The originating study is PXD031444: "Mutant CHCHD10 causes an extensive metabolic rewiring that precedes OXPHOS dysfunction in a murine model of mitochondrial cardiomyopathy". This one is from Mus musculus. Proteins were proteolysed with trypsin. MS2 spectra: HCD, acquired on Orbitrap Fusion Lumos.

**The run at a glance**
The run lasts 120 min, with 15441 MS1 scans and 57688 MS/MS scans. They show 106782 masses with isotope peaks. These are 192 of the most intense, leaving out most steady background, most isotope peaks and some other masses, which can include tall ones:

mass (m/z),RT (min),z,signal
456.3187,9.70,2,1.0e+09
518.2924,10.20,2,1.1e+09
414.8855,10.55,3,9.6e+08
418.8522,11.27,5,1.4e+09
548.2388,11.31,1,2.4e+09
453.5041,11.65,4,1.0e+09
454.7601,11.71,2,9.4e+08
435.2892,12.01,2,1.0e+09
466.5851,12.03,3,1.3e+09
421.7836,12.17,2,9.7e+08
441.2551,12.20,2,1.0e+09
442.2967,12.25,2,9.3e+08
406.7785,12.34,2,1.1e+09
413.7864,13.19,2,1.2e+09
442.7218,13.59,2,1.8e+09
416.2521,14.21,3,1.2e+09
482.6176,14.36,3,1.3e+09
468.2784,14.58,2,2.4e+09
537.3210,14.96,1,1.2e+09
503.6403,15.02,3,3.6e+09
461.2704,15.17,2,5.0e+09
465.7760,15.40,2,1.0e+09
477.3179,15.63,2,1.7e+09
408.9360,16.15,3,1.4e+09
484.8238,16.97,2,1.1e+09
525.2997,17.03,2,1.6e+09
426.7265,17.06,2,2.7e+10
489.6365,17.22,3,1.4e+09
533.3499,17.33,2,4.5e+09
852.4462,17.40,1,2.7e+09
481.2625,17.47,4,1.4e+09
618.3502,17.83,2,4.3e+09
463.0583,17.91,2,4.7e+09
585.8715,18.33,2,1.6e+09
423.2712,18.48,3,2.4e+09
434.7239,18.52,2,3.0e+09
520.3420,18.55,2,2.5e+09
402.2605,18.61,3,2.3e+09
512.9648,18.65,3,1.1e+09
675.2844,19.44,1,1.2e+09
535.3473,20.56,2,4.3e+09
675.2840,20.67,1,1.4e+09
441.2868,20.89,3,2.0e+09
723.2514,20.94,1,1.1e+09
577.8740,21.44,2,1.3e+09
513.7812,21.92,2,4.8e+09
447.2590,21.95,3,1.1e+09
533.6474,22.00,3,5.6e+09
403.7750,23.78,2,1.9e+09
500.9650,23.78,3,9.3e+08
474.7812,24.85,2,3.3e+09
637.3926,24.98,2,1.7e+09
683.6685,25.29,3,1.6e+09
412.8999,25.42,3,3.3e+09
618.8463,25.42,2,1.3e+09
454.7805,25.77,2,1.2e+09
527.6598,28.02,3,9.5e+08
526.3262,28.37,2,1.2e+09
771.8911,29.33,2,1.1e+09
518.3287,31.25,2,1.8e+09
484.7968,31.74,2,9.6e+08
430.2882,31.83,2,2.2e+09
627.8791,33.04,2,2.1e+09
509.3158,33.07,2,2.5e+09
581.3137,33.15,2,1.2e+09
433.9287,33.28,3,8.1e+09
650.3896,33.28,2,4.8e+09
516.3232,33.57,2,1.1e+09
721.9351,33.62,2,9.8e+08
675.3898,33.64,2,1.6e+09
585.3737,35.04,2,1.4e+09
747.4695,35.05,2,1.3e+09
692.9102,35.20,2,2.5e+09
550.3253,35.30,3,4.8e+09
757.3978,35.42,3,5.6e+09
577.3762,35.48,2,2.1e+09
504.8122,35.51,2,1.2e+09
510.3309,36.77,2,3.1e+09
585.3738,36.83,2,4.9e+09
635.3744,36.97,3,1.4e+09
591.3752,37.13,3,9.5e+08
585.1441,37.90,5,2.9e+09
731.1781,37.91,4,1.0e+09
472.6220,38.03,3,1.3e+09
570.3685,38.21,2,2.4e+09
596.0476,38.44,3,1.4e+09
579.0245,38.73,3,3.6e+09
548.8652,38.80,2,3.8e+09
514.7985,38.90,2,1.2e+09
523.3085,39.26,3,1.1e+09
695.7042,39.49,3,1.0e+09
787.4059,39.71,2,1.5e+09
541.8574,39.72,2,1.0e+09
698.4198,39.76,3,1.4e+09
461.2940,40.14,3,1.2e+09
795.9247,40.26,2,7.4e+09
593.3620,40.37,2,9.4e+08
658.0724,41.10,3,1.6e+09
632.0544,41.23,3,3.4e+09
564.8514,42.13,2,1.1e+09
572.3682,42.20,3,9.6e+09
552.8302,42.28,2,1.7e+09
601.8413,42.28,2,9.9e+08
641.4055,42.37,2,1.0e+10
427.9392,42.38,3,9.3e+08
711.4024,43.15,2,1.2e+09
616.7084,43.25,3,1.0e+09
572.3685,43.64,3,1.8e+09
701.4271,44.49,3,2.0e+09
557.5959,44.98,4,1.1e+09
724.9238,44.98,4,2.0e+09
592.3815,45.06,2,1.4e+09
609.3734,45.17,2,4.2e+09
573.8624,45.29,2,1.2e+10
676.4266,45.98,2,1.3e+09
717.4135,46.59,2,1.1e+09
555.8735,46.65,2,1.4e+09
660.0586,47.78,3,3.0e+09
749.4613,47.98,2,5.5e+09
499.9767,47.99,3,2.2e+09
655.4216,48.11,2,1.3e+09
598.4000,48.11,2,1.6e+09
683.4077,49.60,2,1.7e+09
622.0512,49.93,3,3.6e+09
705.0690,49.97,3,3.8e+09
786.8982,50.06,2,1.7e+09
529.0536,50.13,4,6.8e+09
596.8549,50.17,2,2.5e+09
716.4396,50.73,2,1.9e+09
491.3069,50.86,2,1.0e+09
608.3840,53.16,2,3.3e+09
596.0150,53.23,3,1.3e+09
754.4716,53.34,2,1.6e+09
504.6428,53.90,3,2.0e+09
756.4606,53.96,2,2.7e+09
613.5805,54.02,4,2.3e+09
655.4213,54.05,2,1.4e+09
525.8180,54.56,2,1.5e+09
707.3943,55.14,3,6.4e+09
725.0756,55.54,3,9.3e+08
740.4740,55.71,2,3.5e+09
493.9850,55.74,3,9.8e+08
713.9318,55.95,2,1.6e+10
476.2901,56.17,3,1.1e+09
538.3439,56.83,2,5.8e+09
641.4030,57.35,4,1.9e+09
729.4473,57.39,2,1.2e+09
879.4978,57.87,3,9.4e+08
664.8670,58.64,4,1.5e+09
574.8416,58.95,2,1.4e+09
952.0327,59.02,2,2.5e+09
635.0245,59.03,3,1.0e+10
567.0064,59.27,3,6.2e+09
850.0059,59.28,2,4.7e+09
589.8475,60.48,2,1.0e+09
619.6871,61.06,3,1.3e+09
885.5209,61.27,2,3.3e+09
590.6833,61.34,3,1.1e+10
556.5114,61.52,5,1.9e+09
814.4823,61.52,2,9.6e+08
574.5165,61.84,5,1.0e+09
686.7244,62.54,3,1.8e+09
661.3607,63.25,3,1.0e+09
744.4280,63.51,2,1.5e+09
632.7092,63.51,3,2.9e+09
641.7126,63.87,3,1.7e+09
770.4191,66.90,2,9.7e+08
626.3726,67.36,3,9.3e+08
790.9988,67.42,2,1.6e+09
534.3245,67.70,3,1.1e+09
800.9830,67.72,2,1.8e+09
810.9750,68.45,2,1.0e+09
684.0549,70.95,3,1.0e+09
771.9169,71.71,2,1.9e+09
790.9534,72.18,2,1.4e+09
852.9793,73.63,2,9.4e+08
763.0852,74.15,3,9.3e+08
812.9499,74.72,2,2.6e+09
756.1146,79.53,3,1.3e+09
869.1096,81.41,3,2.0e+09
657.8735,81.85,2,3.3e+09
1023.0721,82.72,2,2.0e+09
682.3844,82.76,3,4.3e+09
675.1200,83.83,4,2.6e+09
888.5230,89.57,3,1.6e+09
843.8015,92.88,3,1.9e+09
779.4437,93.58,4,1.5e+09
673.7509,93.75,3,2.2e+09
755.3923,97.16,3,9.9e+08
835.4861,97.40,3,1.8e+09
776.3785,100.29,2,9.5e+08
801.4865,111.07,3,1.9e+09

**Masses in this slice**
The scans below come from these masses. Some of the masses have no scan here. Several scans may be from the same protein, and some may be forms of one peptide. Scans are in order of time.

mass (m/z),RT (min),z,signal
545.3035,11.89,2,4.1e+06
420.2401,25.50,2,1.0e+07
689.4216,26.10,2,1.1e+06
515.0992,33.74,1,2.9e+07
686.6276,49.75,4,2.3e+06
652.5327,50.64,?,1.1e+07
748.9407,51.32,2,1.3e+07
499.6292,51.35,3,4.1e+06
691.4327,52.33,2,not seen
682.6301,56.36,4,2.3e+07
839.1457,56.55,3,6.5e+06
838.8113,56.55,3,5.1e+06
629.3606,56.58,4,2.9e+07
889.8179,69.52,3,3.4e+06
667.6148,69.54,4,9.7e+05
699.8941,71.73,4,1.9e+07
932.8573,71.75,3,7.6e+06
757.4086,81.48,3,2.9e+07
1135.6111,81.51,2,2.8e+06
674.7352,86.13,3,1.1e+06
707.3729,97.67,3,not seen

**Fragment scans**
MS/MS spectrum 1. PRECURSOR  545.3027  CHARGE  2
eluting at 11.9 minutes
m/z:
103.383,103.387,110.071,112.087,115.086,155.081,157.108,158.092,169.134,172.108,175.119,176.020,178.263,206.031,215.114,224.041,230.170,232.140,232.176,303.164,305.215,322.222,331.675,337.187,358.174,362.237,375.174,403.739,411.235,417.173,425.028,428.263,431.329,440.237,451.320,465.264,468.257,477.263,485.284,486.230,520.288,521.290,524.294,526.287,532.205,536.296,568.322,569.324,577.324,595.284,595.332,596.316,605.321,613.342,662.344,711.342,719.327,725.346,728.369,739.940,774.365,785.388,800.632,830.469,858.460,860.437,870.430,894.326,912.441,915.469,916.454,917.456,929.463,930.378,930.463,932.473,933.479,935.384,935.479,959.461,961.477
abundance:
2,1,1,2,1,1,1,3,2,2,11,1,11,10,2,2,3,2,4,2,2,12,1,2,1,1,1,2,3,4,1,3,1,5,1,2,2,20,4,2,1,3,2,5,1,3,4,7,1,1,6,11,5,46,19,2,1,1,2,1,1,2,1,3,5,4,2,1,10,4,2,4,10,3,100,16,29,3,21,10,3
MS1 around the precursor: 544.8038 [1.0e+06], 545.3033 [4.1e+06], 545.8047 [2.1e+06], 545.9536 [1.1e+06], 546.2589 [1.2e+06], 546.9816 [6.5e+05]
Assignments: 175.119 y1 +R, 232.140 y2 +G, 428.263 y4 +PV, 485.284 y5 +G, 613.342 y6 +Q, 728.369 y7 +D, 362.237 b1 +[+304.2071]-G, 477.263 b2 +D, 605.321 b3 +Q, 662.344 b4 +G, 858.460 b6 +PV, 157.108 y1-H2O, 158.092 y1-NH3, 215.114 y2-NH3, 411.235 y4-NH3, 468.257 y5-NH3, 596.316 y6-NH3, 711.342 y7-NH3, 577.324 a3, 830.469 a6, 536.296 precursor-H2O^2+, 112.087 imm R-NH3, 305.215 whole tag
Peptide matches: {"[+304.2071]-GDQGPVGR": "99%"}
Source protein: Collagen alpha-2(I) chain (Col1a2, Q01149)

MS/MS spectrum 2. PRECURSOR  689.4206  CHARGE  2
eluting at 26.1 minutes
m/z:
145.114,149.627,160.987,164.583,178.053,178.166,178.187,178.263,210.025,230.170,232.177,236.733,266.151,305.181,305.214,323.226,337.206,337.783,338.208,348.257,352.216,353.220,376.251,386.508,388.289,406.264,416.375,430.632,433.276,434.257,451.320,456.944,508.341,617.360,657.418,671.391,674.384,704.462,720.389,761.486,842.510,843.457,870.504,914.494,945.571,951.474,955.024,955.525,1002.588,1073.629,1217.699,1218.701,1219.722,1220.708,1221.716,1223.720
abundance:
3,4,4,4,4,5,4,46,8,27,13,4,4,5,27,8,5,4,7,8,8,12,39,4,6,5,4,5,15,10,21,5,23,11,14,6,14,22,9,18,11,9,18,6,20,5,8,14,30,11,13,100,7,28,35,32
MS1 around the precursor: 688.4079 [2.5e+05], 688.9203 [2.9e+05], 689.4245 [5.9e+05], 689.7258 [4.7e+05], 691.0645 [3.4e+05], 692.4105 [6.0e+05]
Assignments: 451.320 y1 +K[+304.2071], 508.341 y2 +G, 704.462 y4 +PV, 761.486 y5 +G, 945.571 y7 +PS, 1002.588 y8 +G, 376.251 b1 +[+304.2071]-A, 433.276 b2 +G, 617.360 b4 +PS, 674.384 b5 +G, 870.504 b7 +PV, 348.257 a1, 842.510 a7, 305.214 whole tag
Peptide matches: {"[+304.2071]-AGPSGPVGK[+304.2071]": "99%"}
Source protein: Collagen alpha-2(I) chain (Col1a2, Q01149)

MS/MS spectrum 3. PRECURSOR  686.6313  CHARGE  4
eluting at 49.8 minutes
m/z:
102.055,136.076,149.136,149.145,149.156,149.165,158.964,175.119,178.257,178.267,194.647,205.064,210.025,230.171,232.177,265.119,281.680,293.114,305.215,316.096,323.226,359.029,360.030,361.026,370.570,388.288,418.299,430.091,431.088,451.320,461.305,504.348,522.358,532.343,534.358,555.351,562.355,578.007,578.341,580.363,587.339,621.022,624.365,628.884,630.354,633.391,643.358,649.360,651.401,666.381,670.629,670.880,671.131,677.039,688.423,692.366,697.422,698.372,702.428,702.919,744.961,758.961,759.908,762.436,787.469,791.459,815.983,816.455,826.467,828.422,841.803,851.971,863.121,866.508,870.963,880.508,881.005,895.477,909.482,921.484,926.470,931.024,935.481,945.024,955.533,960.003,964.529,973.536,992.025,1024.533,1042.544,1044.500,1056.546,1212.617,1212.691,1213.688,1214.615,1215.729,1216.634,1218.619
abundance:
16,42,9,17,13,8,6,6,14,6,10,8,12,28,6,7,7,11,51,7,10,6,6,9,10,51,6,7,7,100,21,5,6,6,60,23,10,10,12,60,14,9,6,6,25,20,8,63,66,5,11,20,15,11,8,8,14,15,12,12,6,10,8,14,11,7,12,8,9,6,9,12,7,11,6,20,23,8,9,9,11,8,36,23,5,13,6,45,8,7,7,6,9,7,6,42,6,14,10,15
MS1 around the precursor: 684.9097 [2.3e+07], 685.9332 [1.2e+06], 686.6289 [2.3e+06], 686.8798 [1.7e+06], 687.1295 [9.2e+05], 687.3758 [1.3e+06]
Assignments: 451.320 y1 +K[+304.2071], 580.363 y2 +E, 651.401 y3 +A, 555.351 b4^2+, 370.570 b4^3+, 628.884 b5^2+ +F, 758.961 b7^2+ +FI, 787.469 b8^2+ +G, 815.983 b9^2+ +G, 880.508 b10^2+ +E, 587.339 b10^3+, 945.024 b11^2+ +E, 630.354 b11^3+, 973.536 b12^2+ +G, 649.360 b12^3+, 698.372 b13^3+ +M[+15.9949], 562.355 y2-H2O, 281.680 y2-H2O^2+, 633.391 y3-H2O, 791.459 y5-CH4SO, 964.529 b12-H2O^2+, 670.629 precursor-CH4SO^4+, 102.055 imm E, 305.215 whole tag, 670.880 precursor-CH4SO^4+ isotope, 671.131 precursor-CH4SO^4+ 2nd isotope, 881.005 b10^2+ isotope
Peptide matches: {"[+304.2071]-RK[+304.2071]TDFFIGGEEGM[+15.9949]AEK[+304.2071]": "99%"}
Source protein: Nuclear migration protein nudC (Nudc, O35685)

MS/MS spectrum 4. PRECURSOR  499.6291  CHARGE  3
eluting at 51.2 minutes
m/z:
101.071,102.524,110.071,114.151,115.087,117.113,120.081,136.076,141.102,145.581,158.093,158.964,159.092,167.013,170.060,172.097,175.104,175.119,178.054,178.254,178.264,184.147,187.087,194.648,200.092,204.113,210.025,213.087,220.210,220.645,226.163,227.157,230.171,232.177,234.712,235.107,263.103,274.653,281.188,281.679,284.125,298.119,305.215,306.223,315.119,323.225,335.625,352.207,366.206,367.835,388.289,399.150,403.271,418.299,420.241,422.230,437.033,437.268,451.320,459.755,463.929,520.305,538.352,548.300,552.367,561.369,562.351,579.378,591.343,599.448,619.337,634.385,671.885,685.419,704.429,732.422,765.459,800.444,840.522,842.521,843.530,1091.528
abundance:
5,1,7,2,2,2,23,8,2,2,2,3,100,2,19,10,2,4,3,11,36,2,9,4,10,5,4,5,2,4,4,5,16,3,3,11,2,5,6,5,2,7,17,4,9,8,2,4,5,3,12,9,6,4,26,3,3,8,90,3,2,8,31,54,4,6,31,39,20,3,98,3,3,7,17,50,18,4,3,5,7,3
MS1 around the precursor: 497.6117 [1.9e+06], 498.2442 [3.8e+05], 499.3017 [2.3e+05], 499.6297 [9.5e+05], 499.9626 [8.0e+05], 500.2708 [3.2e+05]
Assignments: 451.320 y1 +K[+304.2071], 226.163 y1^2+, 579.378 y2 +Q, 765.459 y3 +W, 420.241 b1 +[+304.2071]-D, 548.300 b2 +Q, 619.337 b3 +A, 732.422 b4 +L, 561.369 y2-H2O, 562.351 y2-NH3, 281.679 y2-NH3^2+, 520.305 a2, 591.343 a3, 704.429 a4, 101.071 imm Q, 159.092 imm W, 305.215 whole tag
Peptide matches: {"[+304.2071]-DQALWQK[+304.2071]": "99%"}
Source protein: Ectonucleoside triphosphate diphosphohydrolase 1 (Entpd1, P55772)

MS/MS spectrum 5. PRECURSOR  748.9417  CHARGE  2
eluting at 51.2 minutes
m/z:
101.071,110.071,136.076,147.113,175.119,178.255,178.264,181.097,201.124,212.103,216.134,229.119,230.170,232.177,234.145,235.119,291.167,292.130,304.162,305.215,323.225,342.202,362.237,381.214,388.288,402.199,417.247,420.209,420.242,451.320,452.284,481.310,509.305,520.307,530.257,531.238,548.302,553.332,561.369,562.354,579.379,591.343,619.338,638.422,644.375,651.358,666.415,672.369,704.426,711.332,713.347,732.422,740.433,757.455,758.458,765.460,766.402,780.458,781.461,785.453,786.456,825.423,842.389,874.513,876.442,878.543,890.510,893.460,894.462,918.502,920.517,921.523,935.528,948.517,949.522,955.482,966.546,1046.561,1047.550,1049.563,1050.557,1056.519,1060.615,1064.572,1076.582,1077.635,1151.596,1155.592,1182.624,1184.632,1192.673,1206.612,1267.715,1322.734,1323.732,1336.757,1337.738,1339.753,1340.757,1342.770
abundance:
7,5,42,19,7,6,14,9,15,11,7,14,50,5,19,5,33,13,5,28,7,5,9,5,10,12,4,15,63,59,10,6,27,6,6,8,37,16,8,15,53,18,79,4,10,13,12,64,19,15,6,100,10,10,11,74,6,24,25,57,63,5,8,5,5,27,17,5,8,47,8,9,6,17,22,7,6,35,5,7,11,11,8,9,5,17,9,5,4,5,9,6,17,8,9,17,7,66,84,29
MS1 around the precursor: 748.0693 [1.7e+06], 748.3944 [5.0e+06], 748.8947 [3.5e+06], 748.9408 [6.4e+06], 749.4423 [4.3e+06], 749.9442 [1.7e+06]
The same neutral mass as scan 4, in a different charge state and at about the same time. Recurring here: that scan's b1, b2, b3, b4, y1, y2 and y3.
Assignments: 451.320 y1 +K[+304.2071], 579.379 y2 +Q, 765.460 y3 +W, 878.543 y4 +L, 1077.635 y6 +QA, 420.242 b1 +[+304.2071]-D, 548.302 b2 +Q, 619.338 b3 +A, 732.422 b4 +L, 918.502 b5 +W, 1046.561 b6 +Q, 561.369 y2-H2O, 562.354 y2-NH3, 1060.615 y6-NH3, 520.307 a2, 591.343 a3, 704.426 a4, 890.510 a5, 740.433 precursor-NH3^2+, 101.071 imm Q, 305.215 whole tag
Peptide matches: {"[+304.2071]-DQALWQK[+304.2071]": "99%"}
Source protein: Ectonucleoside triphosphate diphosphohydrolase 1 (Entpd1, P55772)
Looks chimeric with: [+304.2071]-FTLNPNTTGVQNPHIER [z=3] - 175.119 y1, 304.162 y2, 417.247 y3, 553.332 b2, 651.358 y5, 666.415 b3, 780.458 b4, 893.460 y7

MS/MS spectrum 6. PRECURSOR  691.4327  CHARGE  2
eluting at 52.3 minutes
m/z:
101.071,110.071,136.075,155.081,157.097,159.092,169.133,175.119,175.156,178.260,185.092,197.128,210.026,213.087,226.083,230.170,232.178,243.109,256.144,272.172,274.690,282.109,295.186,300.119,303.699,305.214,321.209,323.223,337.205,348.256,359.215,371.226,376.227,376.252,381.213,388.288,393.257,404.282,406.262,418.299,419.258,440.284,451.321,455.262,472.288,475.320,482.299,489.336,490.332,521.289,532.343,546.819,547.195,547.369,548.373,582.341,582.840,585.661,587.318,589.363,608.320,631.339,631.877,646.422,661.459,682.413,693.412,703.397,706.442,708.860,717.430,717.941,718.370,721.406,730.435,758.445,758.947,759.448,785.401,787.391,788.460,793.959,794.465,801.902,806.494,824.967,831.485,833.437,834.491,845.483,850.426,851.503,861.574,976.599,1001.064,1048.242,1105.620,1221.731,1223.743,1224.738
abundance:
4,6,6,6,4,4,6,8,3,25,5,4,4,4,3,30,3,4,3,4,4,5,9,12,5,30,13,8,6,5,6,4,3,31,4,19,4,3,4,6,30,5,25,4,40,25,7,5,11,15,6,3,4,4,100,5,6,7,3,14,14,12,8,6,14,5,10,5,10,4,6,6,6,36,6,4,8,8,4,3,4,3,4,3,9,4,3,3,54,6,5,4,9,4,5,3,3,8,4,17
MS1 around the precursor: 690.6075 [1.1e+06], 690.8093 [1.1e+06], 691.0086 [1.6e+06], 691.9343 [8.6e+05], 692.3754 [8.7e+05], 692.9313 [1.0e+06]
Assignments: 451.321 y1 +K[+304.2071], 548.373 y2 +P, 661.459 y3 +L, 861.574 y5 +SL, 976.599 y6 +D, 406.262 b1 +[+304.2071]-T, 521.289 b2 +D, 608.320 b3 +S, 721.406 b4 +L, 834.491 b5 +L, 703.397 b4-H2O, 693.412 a4, 806.494 a5, 305.214 whole tag
Peptide matches: {"[+304.2071]-TDSLLPK[+304.2071]": "99%"}
Source protein: Large ribosomal subunit protein uL1m (Mrpl1, Q99N96)

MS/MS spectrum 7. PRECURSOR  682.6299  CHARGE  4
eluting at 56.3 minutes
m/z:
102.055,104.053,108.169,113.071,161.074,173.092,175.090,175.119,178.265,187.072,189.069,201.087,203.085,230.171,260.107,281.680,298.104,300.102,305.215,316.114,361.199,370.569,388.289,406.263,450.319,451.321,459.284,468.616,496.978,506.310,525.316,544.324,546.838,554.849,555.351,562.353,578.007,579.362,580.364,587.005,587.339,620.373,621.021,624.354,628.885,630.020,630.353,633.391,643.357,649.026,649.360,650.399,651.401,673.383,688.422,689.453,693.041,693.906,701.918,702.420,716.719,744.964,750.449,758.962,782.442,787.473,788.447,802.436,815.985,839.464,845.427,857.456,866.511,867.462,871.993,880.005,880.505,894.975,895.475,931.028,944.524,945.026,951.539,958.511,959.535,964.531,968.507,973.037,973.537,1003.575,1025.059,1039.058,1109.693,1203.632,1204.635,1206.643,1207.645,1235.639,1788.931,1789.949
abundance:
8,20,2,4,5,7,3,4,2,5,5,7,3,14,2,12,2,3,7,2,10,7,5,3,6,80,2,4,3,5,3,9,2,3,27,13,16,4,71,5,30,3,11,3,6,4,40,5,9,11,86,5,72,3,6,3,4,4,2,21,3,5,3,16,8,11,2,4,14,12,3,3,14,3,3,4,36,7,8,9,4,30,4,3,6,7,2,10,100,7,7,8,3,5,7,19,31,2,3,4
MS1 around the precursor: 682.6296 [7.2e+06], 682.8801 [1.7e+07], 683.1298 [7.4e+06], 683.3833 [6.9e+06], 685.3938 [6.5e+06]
Relative to scan 3, this peptide measures about 16.01 Da lighter. The peaks in common include that scan's b10^3+, b11^2+, b11^3+, b12^2+, b12^3+, y1, y2 and y3. Moved by the same mass, divided by the ion's charge: that scan's b13^3+ to 693.041.
Assignments: 451.321 y1 +K[+304.2071], 580.364 y2 +E, 651.401 y3 +A, 782.442 y4 +M, 839.464 y5 +G, 968.507 y6 +E, 1109.693 b4, 555.351 b4^2+, 370.569 b4^3+, 628.885 b5^2+ +F, 702.420 b6^2+ +F, 468.616 b6^3+, 758.962 b7^2+ +I, 506.310 b7^3+, 787.473 b8^2+ +G, 525.316 b8^3+, 815.985 b9^2+ +G, 544.324 b9^3+, 880.505 b10^2+ +E, 587.339 b10^3+, 945.026 b11^2+ +E, 630.353 b11^3+, 973.537 b12^2+ +G, 649.360 b12^3+, 1039.058 b13^2+ +M, 693.041 b13^3+, 716.719 b14^3+ +A, 562.353 y2-H2O, 281.680 y2-H2O^2+, 633.391 y3-H2O, 546.838 b4-NH3^2+, 620.373 b5-NH3^2+, 693.906 b6-NH3^2+, 750.449 b7-NH3^2+, 871.993 b10-NH3^2+, 964.531 b12-H2O^2+, 161.074 int GM-CO, 173.092 int AE-CO, 175.090 int MA-CO, 187.072 int GE, 189.069 int GM, 201.087 int AE, 203.085 int MA, 260.107 int GMA, 298.104 int GEE-H2O, 316.114 int GEE, 102.055 imm E, 104.053 imm M, 305.215 whole tag
Peptide matches: {"[+304.2071]-RK[+304.2071]TDFFIGGEEGMAEK[+304.2071]": "99%"}
Source protein: Nuclear migration protein nudC (Nudc, O35685)

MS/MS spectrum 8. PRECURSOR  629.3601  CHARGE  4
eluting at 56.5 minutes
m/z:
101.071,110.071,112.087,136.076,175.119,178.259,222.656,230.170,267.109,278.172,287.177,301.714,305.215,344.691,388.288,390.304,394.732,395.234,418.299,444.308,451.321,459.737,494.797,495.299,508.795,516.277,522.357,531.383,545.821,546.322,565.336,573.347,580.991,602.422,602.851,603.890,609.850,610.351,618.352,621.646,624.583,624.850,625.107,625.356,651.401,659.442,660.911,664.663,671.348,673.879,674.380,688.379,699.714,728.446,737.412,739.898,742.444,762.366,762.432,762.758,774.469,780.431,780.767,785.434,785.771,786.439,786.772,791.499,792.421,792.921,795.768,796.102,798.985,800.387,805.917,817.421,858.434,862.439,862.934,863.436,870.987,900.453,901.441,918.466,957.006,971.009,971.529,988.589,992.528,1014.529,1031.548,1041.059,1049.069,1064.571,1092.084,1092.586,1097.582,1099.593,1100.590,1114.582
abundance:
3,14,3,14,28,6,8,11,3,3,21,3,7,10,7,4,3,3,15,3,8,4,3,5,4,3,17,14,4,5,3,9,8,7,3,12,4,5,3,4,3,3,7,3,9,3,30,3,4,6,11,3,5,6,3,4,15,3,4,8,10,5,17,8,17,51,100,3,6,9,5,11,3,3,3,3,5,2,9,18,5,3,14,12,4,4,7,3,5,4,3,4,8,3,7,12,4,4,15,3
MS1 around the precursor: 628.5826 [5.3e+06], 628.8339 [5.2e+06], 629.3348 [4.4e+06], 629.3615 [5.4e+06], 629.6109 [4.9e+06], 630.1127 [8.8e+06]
Assignments: 175.119 y1 +R, 444.308 y3 +LR, 222.656 y3^2+, 573.347 y4 +E, 287.177 y4^2+, 688.379 y5 +D, 344.691 y5^2+, 817.421 y6 +E, 918.466 y7 +T, 459.737 y7^2+, 1031.548 y8 +I, 516.277 y8^2+, 870.987 y11^2+ +K[+304.2071]NY, 580.991 y11^3+, 957.006 y13^2+ +GD, 992.528 y14^2+ +A, 1049.069 y15^2+ +L, 699.714 y15^3+, 418.299 b1 +[+304.2071]-I, 531.383 b2 +L, 602.422 b3 +A, 659.442 b4 +G, 774.469 b5 +D, 603.890 b6^2+ +K[+304.2071], 660.911 b7^2+ +N, 742.444 b8^2+ +Y, 798.985 b9^2+ +I, 780.767 b15^3+, 278.172 y4-H2O^2+, 671.348 y5-NH3, 800.387 y6-NH3, 900.453 y7-H2O, 901.441 y7-NH3, 1014.529 y8-NH3, 390.304 a1, 625.107 precursor-NH3^4+, 112.087 imm R-NH3, 136.076 imm Y, 305.215 whole tag, 625.356 precursor-NH3^4+ isotope
Peptide matches: {"[+304.2071]-ILAGDK[+304.2071]NYITEDELRR": "99%"}
Source protein: Alpha-actinin-1 (Actn1, Q7TPR4)

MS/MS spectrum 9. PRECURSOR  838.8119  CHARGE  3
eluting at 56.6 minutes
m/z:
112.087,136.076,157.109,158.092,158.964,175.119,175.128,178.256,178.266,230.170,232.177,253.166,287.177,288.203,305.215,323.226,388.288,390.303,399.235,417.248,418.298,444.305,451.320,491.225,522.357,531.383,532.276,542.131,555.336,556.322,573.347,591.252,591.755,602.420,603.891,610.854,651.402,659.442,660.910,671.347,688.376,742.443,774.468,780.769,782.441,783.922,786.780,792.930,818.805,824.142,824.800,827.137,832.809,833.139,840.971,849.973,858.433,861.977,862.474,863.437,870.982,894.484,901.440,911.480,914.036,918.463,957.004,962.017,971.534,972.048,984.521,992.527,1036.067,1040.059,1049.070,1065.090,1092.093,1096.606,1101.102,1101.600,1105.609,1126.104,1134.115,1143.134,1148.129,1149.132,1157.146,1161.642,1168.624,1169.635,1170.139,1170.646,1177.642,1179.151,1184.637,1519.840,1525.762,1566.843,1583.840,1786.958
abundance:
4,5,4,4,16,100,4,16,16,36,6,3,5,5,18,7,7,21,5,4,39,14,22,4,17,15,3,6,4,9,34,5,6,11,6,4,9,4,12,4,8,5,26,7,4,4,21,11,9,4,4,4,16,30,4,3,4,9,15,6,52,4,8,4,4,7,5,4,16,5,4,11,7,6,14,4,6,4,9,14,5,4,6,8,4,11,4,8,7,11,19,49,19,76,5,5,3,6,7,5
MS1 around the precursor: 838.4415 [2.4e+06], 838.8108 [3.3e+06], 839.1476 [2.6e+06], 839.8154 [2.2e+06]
Same neutral mass as scan 8, at another charge and at about the same time. Shared peaks include that scan's y4, y4^2+, y5, y7, y11^2+, y13^2+, y14^2+ and y15^2+.
Assignments: 175.119 y1 +R, 444.305 y3 +LR, 573.347 y4 +E, 287.177 y4^2+, 688.376 y5 +D, 918.463 y7 +TE, 870.982 y11^2+, 957.004 y13^2+ +GD, 992.527 y14^2+ +A, 1049.070 y15^2+ +L, 418.298 b1 +[+304.2071]-I, 531.383 b2 +L, 602.420 b3 +A, 659.442 b4 +G, 774.468 b5 +D, 603.891 b6^2+ +K[+304.2071], 660.910 b7^2+ +N, 742.443 b8^2+ +Y, 914.036 b11^2+ +ITE, 1036.067 b13^2+ +DE, 157.109 y1-H2O, 158.092 y1-NH3, 555.336 y4-H2O, 556.322 y4-NH3, 671.347 y5-NH3, 901.440 y7-NH3, 861.977 y11-H2O^2+, 862.474 y11-NH3^2+, 1040.059 y15-H2O^2+, 1161.642 b15-H2O^2+, 390.303 a1, 832.809 precursor-H2O^3+, 833.139 precursor-NH3^3+, 399.235 int ELR, 112.087 imm R-NH3, 136.076 imm Y, 305.215 whole tag
Peptide matches: {"[+304.2071]-ILAGDK[+304.2071]NYITEDELRR": "99%"}
Source protein: Alpha-actinin-1 (Actn1, Q7TPR4)

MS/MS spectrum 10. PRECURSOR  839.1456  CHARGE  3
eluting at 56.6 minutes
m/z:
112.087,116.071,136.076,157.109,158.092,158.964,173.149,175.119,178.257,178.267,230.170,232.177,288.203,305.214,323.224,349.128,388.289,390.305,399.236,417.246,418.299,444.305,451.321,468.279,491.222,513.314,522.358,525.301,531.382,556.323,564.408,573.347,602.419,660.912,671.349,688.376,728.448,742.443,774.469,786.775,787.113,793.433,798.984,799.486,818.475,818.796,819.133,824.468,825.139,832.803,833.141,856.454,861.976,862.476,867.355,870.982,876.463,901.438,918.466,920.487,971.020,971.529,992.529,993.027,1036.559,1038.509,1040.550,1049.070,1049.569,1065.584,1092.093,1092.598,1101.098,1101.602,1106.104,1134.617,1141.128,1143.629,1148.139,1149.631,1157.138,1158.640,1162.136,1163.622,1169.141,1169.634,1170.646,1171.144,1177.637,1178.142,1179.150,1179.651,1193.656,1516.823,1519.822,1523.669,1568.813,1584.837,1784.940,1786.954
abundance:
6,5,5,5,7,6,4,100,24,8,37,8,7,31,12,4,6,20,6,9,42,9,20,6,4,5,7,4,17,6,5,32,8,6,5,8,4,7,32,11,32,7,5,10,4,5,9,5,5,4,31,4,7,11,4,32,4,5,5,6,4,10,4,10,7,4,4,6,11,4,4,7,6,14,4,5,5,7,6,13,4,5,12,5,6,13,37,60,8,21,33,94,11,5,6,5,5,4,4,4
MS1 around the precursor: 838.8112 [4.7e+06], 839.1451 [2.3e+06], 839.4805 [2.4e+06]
Assignments: 175.119 y1 +R, 444.305 y3 +LR, 573.347 y4 +E, 688.376 y5 +D, 918.466 y7 +TE, 870.982 y11^2+, 992.529 y14^2+ +AGD, 1049.070 y15^2+ +L, 418.299 b1 +[+304.2071]-I, 531.382 b2 +L, 602.419 b3 +A, 774.469 b5 +GD, 660.912 b7^2+ +K[+304.2071]N, 742.443 b8^2+ +Y, 798.984 b9^2+ +I, 1092.598 b14^2+, 1170.646 b15^2+ +R, 157.109 y1-H2O, 158.092 y1-NH3, 556.323 y4-NH3, 671.349 y5-NH3, 901.438 y7-NH3, 861.976 y11-H2O^2+, 862.476 y11-NH3^2+, 1040.550 y15-NH3^2+, 1162.136 b15-NH3^2+, 390.305 a1, 832.803 precursor-H2O^3+, 833.141 precursor-NH3^3+, 399.236 int ELR, 112.087 imm R-NH3, 136.076 imm Y, 305.214 whole tag, 799.486 b9^2+ isotope, 993.027 y14^2+ isotope, 1049.569 y15^2+ isotope, 1171.144 b15^2+ isotope
Peptide matches: {"[+304.2071]-ILAGDK[+304.2071]NYITEDELRR isolated at M+1": "99%"}
Source protein: Alpha-actinin-1 (Actn1, Q7TPR4)

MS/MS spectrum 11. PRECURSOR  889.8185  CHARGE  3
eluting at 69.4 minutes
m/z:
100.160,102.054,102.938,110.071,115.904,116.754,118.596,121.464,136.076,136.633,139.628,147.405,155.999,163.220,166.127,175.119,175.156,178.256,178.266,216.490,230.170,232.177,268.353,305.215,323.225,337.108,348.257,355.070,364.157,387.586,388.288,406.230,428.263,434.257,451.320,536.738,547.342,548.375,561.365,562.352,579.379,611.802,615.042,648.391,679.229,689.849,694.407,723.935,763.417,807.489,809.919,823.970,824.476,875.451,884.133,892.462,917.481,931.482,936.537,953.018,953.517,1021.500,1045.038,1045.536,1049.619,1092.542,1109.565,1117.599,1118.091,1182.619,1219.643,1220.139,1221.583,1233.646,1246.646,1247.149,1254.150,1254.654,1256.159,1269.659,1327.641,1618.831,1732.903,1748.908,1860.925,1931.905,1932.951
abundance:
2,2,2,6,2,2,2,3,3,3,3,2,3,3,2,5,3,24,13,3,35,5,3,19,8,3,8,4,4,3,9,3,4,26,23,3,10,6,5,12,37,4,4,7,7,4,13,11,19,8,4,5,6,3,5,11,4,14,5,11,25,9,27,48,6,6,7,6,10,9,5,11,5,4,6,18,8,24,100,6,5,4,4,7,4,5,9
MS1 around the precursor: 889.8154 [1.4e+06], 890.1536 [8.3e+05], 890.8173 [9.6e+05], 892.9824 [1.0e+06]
Assignments: 451.320 y1 +K[+304.2071], 579.379 y2 +Q, 694.407 y3 +D, 807.489 y4 +I, 936.537 y5 +E, 1049.619 y6 +L, 723.935 y9^2+ +RLQ, 823.970 y11^2+ +AE, 953.018 y13^2+ +EE, 1117.599 y16^2+ +LTD, 434.257 b1 +[+304.2071]-E, 547.342 b2 +L, 648.391 b3 +T, 763.417 b4 +D, 892.462 b5 +E, 1021.500 b6 +E, 1092.542 b7 +A, 1221.583 b8 +E, 1618.831 b11 +RLQ, 809.919 b11^2+, 1045.038 b15^2+, 561.365 y2-H2O, 562.352 y2-NH3, 884.133 precursor-NH3^3+, 102.054 imm E, 305.215 whole tag, 824.476 y11^2+ isotope, 953.517 y13^2+ isotope, 1045.536 b15^2+ isotope
Peptide matches: {"[+304.2071]-ELTDEEAERLQLEIDQK[+304.2071]": "99%"}
Source protein: Nuclear migration protein nudC (Nudc, O35685)

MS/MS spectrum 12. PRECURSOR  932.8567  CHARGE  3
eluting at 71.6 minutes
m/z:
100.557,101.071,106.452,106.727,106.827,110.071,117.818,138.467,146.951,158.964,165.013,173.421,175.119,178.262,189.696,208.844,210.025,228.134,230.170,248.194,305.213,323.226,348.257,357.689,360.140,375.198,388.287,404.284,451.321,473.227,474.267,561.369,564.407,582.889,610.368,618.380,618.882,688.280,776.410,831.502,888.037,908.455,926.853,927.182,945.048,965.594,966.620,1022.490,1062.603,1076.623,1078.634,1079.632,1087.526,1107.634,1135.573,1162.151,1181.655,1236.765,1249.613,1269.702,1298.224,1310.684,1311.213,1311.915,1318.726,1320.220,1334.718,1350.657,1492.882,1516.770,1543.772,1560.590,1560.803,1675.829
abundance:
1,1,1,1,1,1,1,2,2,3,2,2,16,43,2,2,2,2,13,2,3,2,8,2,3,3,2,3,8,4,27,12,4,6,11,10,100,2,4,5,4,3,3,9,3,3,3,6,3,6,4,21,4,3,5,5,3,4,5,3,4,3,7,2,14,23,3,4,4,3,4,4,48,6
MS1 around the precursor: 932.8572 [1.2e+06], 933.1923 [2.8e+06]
Assignments: 175.119 y1 +R, 375.198 y3 +AE, 474.267 y4 +V, 908.455 y8, 1022.490 y9 +N, 1135.573 y10 +L, 1249.613 y11 +N, 1350.657 y12 +T, 1560.803 y14 +PL, 1675.829 y15 +D, 561.369 b4^2+, 1236.765 b5 +D, 618.882 b5^2+, 831.502 b9^2+, 888.037 b10^2+ +L, 1162.151 b15^2+, 1543.772 y14-NH3, 610.368 b5-NH3^2+, 926.853 precursor-H2O^3+, 927.182 precursor-NH3^3+, 228.134 int NL, 305.213 whole tag
Peptide matches: {"[+304.2071]-LRK[+304.2071]DDPLTNLNTAFDVAER": "99%"}
Source protein: Alpha-actinin-1 (Actn1, Q7TPR4)

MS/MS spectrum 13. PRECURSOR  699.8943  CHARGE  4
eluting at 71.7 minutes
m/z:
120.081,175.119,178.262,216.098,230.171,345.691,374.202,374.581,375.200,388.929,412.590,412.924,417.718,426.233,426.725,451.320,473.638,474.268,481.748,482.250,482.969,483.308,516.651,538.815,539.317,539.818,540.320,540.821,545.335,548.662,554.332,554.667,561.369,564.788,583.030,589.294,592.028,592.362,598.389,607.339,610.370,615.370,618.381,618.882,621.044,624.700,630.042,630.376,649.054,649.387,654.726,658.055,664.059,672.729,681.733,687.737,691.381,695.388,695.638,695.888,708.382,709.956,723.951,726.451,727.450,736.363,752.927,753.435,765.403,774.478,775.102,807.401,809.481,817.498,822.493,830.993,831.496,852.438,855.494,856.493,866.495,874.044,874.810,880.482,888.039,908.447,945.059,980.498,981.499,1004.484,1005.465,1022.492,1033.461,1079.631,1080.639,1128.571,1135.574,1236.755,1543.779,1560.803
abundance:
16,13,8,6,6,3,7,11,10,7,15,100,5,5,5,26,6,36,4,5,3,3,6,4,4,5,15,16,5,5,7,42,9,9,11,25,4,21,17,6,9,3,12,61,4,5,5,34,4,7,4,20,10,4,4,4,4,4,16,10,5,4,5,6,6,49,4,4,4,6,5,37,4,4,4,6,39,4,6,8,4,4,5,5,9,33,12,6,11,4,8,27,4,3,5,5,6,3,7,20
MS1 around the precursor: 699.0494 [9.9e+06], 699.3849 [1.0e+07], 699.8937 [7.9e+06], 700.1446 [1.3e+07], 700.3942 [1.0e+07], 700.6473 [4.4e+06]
The same neutral mass as scan 12, in a different charge state and at about the same time. The peaks in common include scan 12's b10^2+, y1, y3, y4, y8, y9, y10 and y14.
Assignments: 175.119 y1 +R, 375.200 y3 +AE, 474.268 y4 +V, 589.294 y5 +D, 736.363 y6 +F, 807.401 y7 +A, 908.447 y8 +T, 1022.492 y9 +N, 1135.574 y10 +L, 1560.803 y14, 561.369 b4^2+, 374.581 b4^3+, 1236.755 b5 +D, 618.882 b5^2+, 412.924 b5^3+, 723.951 b7^2+ +PL, 482.969 b7^3+, 774.478 b8^2+ +T, 516.651 b8^3+, 831.496 b9^2+ +N, 554.667 b9^3+, 888.039 b10^2+ +L, 592.362 b10^3+, 945.059 b11^2+ +N, 630.376 b11^3+, 664.059 b12^3+ +T, 687.737 b13^3+ +A, 775.102 b15^3+ +FD, 1004.484 y9-H2O, 1005.465 y9-NH3, 1543.779 y14-NH3, 610.370 b5-NH3^2+, 822.493 b9-H2O^2+, 695.388 precursor-H2O^4+, 695.638 precursor-NH3^4+, 216.098 int TN, 426.233 int PLTN, 539.317 int PLTNL, 120.081 imm F, 695.888 precursor-NH3^4+ isotope
Peptide matches: {"[+304.2071]-LRK[+304.2071]DDPLTNLNTAFDVAER": "99%"}
Source protein: Alpha-actinin-1 (Actn1, Q7TPR4)
Looks chimeric with: [+304.2071]-GGSTTGSQFLEQFK[+304.2071] [z=3] - 451.320 y1, 598.389 y2, 607.339 b4, 708.382 b5, 726.451 y3, 765.403 b6, 852.438 b7, 855.494 y4, 980.498 b8

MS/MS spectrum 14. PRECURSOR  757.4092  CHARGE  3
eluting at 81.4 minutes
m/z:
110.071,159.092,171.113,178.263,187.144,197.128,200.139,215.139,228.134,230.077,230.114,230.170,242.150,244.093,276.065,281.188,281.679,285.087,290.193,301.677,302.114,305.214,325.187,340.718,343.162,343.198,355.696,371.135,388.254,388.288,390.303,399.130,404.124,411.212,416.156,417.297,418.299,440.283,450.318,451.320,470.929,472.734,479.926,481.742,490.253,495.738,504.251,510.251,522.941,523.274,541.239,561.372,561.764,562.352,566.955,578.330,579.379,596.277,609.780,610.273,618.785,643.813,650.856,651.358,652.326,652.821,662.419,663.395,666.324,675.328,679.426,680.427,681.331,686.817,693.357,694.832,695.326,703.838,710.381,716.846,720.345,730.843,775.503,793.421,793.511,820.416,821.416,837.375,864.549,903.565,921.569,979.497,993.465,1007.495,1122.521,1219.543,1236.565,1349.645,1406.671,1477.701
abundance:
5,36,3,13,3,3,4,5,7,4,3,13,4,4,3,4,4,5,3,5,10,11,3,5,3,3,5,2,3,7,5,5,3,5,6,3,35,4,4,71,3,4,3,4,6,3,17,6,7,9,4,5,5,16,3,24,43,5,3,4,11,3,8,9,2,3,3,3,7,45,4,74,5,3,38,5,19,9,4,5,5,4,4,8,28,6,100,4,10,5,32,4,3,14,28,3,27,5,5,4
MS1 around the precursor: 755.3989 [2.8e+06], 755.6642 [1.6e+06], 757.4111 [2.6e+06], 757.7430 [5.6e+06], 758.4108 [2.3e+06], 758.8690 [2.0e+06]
Assignments: 451.320 y1 +K[+304.2071], 579.379 y2 +Q, 290.193 y2^2+, 680.427 y3 +T, 340.718 y3^2+, 793.511 y4 +L, 864.549 y5 +A, 921.569 y6 +G, 418.299 b1 +[+304.2071]-I, 578.330 b2 +C[+57.0215], 693.357 b3 +D, 821.416 b4 +Q, 1007.495 b5 +W, 1122.521 b6 +D, 1236.565 b7 +N, 1349.645 b8 +L, 1406.671 b9 +G, 1477.701 b10 +A, 561.372 y2-H2O, 562.352 y2-NH3, 281.679 y2-NH3^2+, 662.419 y3-H2O, 663.395 y3-NH3, 775.503 y4-H2O, 388.254 y4-H2O^2+, 903.565 y6-H2O, 1219.543 b7-NH3, 390.303 a1, 793.421 a4, 979.497 a5, 171.113 int LG, 187.144 int LT-CO, 197.128 int LT-H2O, 200.139 int NL-CO, 215.139 int LT, 228.134 int NL, 230.077 int DN, 230.114 int TQ, 242.150 int LGA, 244.093 int DQ, 276.065 int C[+57.0215]D, 302.114 int WD, 325.187 int LTQ-H2O, 343.162 int DNL, 343.198 int LTQ, 404.124 int C[+57.0215]DQ, 416.156 int WDN, 159.092 imm W, 305.214 whole tag
Peptide matches: {"[+304.2071]-IC[+57.0215]DQWDNLGALTQK[+304.2071]": "99%"}
Source protein: Alpha-actinin-1 (Actn1, Q7TPR4)

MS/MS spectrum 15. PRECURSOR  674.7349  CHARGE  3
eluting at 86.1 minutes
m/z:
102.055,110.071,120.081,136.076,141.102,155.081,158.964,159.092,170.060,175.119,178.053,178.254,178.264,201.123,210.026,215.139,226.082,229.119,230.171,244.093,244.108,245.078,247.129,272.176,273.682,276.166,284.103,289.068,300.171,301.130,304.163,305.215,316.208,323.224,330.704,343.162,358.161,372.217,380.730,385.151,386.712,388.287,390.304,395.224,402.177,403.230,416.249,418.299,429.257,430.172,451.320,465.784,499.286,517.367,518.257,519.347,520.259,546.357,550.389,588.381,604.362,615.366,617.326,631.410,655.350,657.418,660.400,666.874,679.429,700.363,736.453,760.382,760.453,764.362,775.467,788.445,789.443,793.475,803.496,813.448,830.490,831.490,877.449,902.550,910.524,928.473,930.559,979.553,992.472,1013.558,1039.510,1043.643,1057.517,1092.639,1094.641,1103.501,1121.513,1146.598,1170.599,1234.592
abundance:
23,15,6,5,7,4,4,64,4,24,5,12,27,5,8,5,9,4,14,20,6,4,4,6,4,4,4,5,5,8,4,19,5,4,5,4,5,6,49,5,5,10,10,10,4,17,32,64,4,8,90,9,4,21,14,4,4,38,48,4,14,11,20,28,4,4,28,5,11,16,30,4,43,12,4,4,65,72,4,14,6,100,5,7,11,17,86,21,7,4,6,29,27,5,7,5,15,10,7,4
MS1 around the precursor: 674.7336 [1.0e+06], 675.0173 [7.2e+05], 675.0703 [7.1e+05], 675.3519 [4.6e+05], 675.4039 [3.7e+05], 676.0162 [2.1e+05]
Assignments: 451.320 y1 +K[+304.2071], 550.389 y2 +V, 679.429 y3 +E, 736.453 y4 +G, 793.475 y5 +G, 979.553 y6 +W, 1092.639 y7 +I, 418.299 b1 +[+304.2071]-I, 517.367 b2 +V, 631.410 b3 +N, 760.453 b4 +E, 831.490 b5 +A, 930.559 b6 +V, 1043.643 b7 +I, 775.467 y5-H2O, 390.304 a1, 803.496 a5, 201.123 int EV-CO, 226.082 int NE-H2O, 229.119 int EV, 244.093 int NE, 244.108 int WG, 272.176 int IW-CO, 300.171 int IW, 301.130 int WGG, 343.162 int VNE, 430.172 int WGGE, 102.055 imm E, 159.092 imm W, 305.215 whole tag
Peptide matches: {"[+304.2071]-IVNEAVIWGGEVK[+304.2071]": "99%"}
Source protein: Peroxisomal succinyl-coenzyme A thioesterase (Acot4, Q8BWN8)
Looks chimeric with: [+304.2071]-LQNEIEDLM[+15.9949]VDVER [z=3] - 175.119 y1, 304.163 y2, 403.230 y3, 518.257 y4, 546.357 b2, 617.326 y5, 660.400 b3, 764.362 y6, 789.443 b4, 877.449 y7, 992.472 y8, 1121.513 y9, 1146.598 b7, 1234.592 y10

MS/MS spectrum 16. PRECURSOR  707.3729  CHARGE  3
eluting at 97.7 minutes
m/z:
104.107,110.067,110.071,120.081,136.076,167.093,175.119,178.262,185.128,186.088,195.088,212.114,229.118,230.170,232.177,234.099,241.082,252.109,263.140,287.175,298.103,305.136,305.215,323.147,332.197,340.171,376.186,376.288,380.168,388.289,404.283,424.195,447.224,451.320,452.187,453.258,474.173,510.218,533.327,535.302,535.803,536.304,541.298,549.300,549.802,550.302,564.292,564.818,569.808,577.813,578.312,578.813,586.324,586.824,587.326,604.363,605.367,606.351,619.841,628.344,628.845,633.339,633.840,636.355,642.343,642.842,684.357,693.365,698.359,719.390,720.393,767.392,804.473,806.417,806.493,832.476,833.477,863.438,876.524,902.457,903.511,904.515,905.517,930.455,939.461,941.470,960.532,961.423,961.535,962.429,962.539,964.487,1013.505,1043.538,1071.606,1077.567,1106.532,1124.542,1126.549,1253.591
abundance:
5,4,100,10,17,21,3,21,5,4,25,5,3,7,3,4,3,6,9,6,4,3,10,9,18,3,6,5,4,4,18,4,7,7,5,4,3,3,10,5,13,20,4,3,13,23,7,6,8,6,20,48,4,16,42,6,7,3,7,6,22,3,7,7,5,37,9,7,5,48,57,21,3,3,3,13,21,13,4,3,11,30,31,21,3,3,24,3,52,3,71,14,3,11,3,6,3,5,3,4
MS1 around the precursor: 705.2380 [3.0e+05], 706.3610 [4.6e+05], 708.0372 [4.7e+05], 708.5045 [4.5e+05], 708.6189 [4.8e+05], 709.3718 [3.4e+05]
Assignments: 175.119 y1 +R, 564.292 y4 +NFQ, 806.417 y6 +LE, 863.438 y7 +G, 964.487 y8 +T, 1077.567 y9 +I, 535.302 b2 +[+304.2071]-ET, 636.355 b3 +T, 767.392 b4 +M, 930.455 b5 +Y, 1043.538 b6 +L, 586.824 y10-H2O^2+, 902.457 a5, 120.081 imm F, 136.076 imm Y, 305.215 whole tag
Peptide matches: {"[+304.2071]-ETTMYLITGLENFQR": "99%"}
Source protein: Ubiquitin carboxyl-terminal hydrolase 25 (Usp25, P57080)

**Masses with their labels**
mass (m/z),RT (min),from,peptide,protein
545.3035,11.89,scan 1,[+304.2071]-GDQGPVGR,Col1a2
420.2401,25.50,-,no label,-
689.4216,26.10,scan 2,[+304.2071]-AGPSGPVGK[+304.2071],Col1a2
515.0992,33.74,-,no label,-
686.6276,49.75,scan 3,[+304.2071]-RK[+304.2071]TDFFIGGEEGM[+15.9949]AEK[+304.2071],Nudc
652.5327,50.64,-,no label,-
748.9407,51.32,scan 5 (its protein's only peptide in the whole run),[+304.2071]-DQALWQK[+304.2071],Entpd1 (rests on one peptide)
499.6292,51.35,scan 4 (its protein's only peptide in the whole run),[+304.2071]-DQALWQK[+304.2071],Entpd1 (rests on one peptide)
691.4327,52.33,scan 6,[+304.2071]-TDSLLPK[+304.2071],Mrpl1
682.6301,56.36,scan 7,[+304.2071]-RK[+304.2071]TDFFIGGEEGMAEK[+304.2071],Nudc
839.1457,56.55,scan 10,[+304.2071]-ILAGDK[+304.2071]NYITEDELRR isolated at M+1,Actn1
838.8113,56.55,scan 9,[+304.2071]-ILAGDK[+304.2071]NYITEDELRR,Actn1
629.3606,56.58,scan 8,[+304.2071]-ILAGDK[+304.2071]NYITEDELRR,Actn1
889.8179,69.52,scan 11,[+304.2071]-ELTDEEAERLQLEIDQK[+304.2071],Nudc
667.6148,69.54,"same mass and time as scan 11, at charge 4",[+304.2071]-ELTDEEAERLQLEIDQK[+304.2071],Nudc
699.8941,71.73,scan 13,[+304.2071]-LRK[+304.2071]DDPLTNLNTAFDVAER,Actn1
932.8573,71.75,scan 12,[+304.2071]-LRK[+304.2071]DDPLTNLNTAFDVAER,Actn1
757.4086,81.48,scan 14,[+304.2071]-IC[+57.0215]DQWDNLGALTQK[+304.2071],Actn1
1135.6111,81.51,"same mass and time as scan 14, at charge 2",[+304.2071]-IC[+57.0215]DQWDNLGALTQK[+304.2071],Actn1
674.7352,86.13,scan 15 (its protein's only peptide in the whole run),[+304.2071]-IVNEAVIWGGEVK[+304.2071],Acot4 (rests on one peptide)
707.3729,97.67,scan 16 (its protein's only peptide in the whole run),[+304.2071]-ETTMYLITGLENFQR,Usp25 (rests on one peptide)

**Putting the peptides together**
- Scans 1 and 2: 2 peptides of Collagen alpha-2(I) chain (Col1a2, Q01149). These scans cover residues 829-836 and 1062-1070 of its 1372 residues.
- Scans 3, 7 and 11: 2 peptides of Nuclear migration protein nudC (Nudc, O35685). These scans cover residues 38-53 and 106-122 of its 332 residues.
- Scans 8, 9, 10, 12, 13 and 14: 3 peptides of Alpha-actinin-1 (Actn1, Q7TPR4). These scans cover residues 196-214, 479-492 and 835-850 of its 892 residues.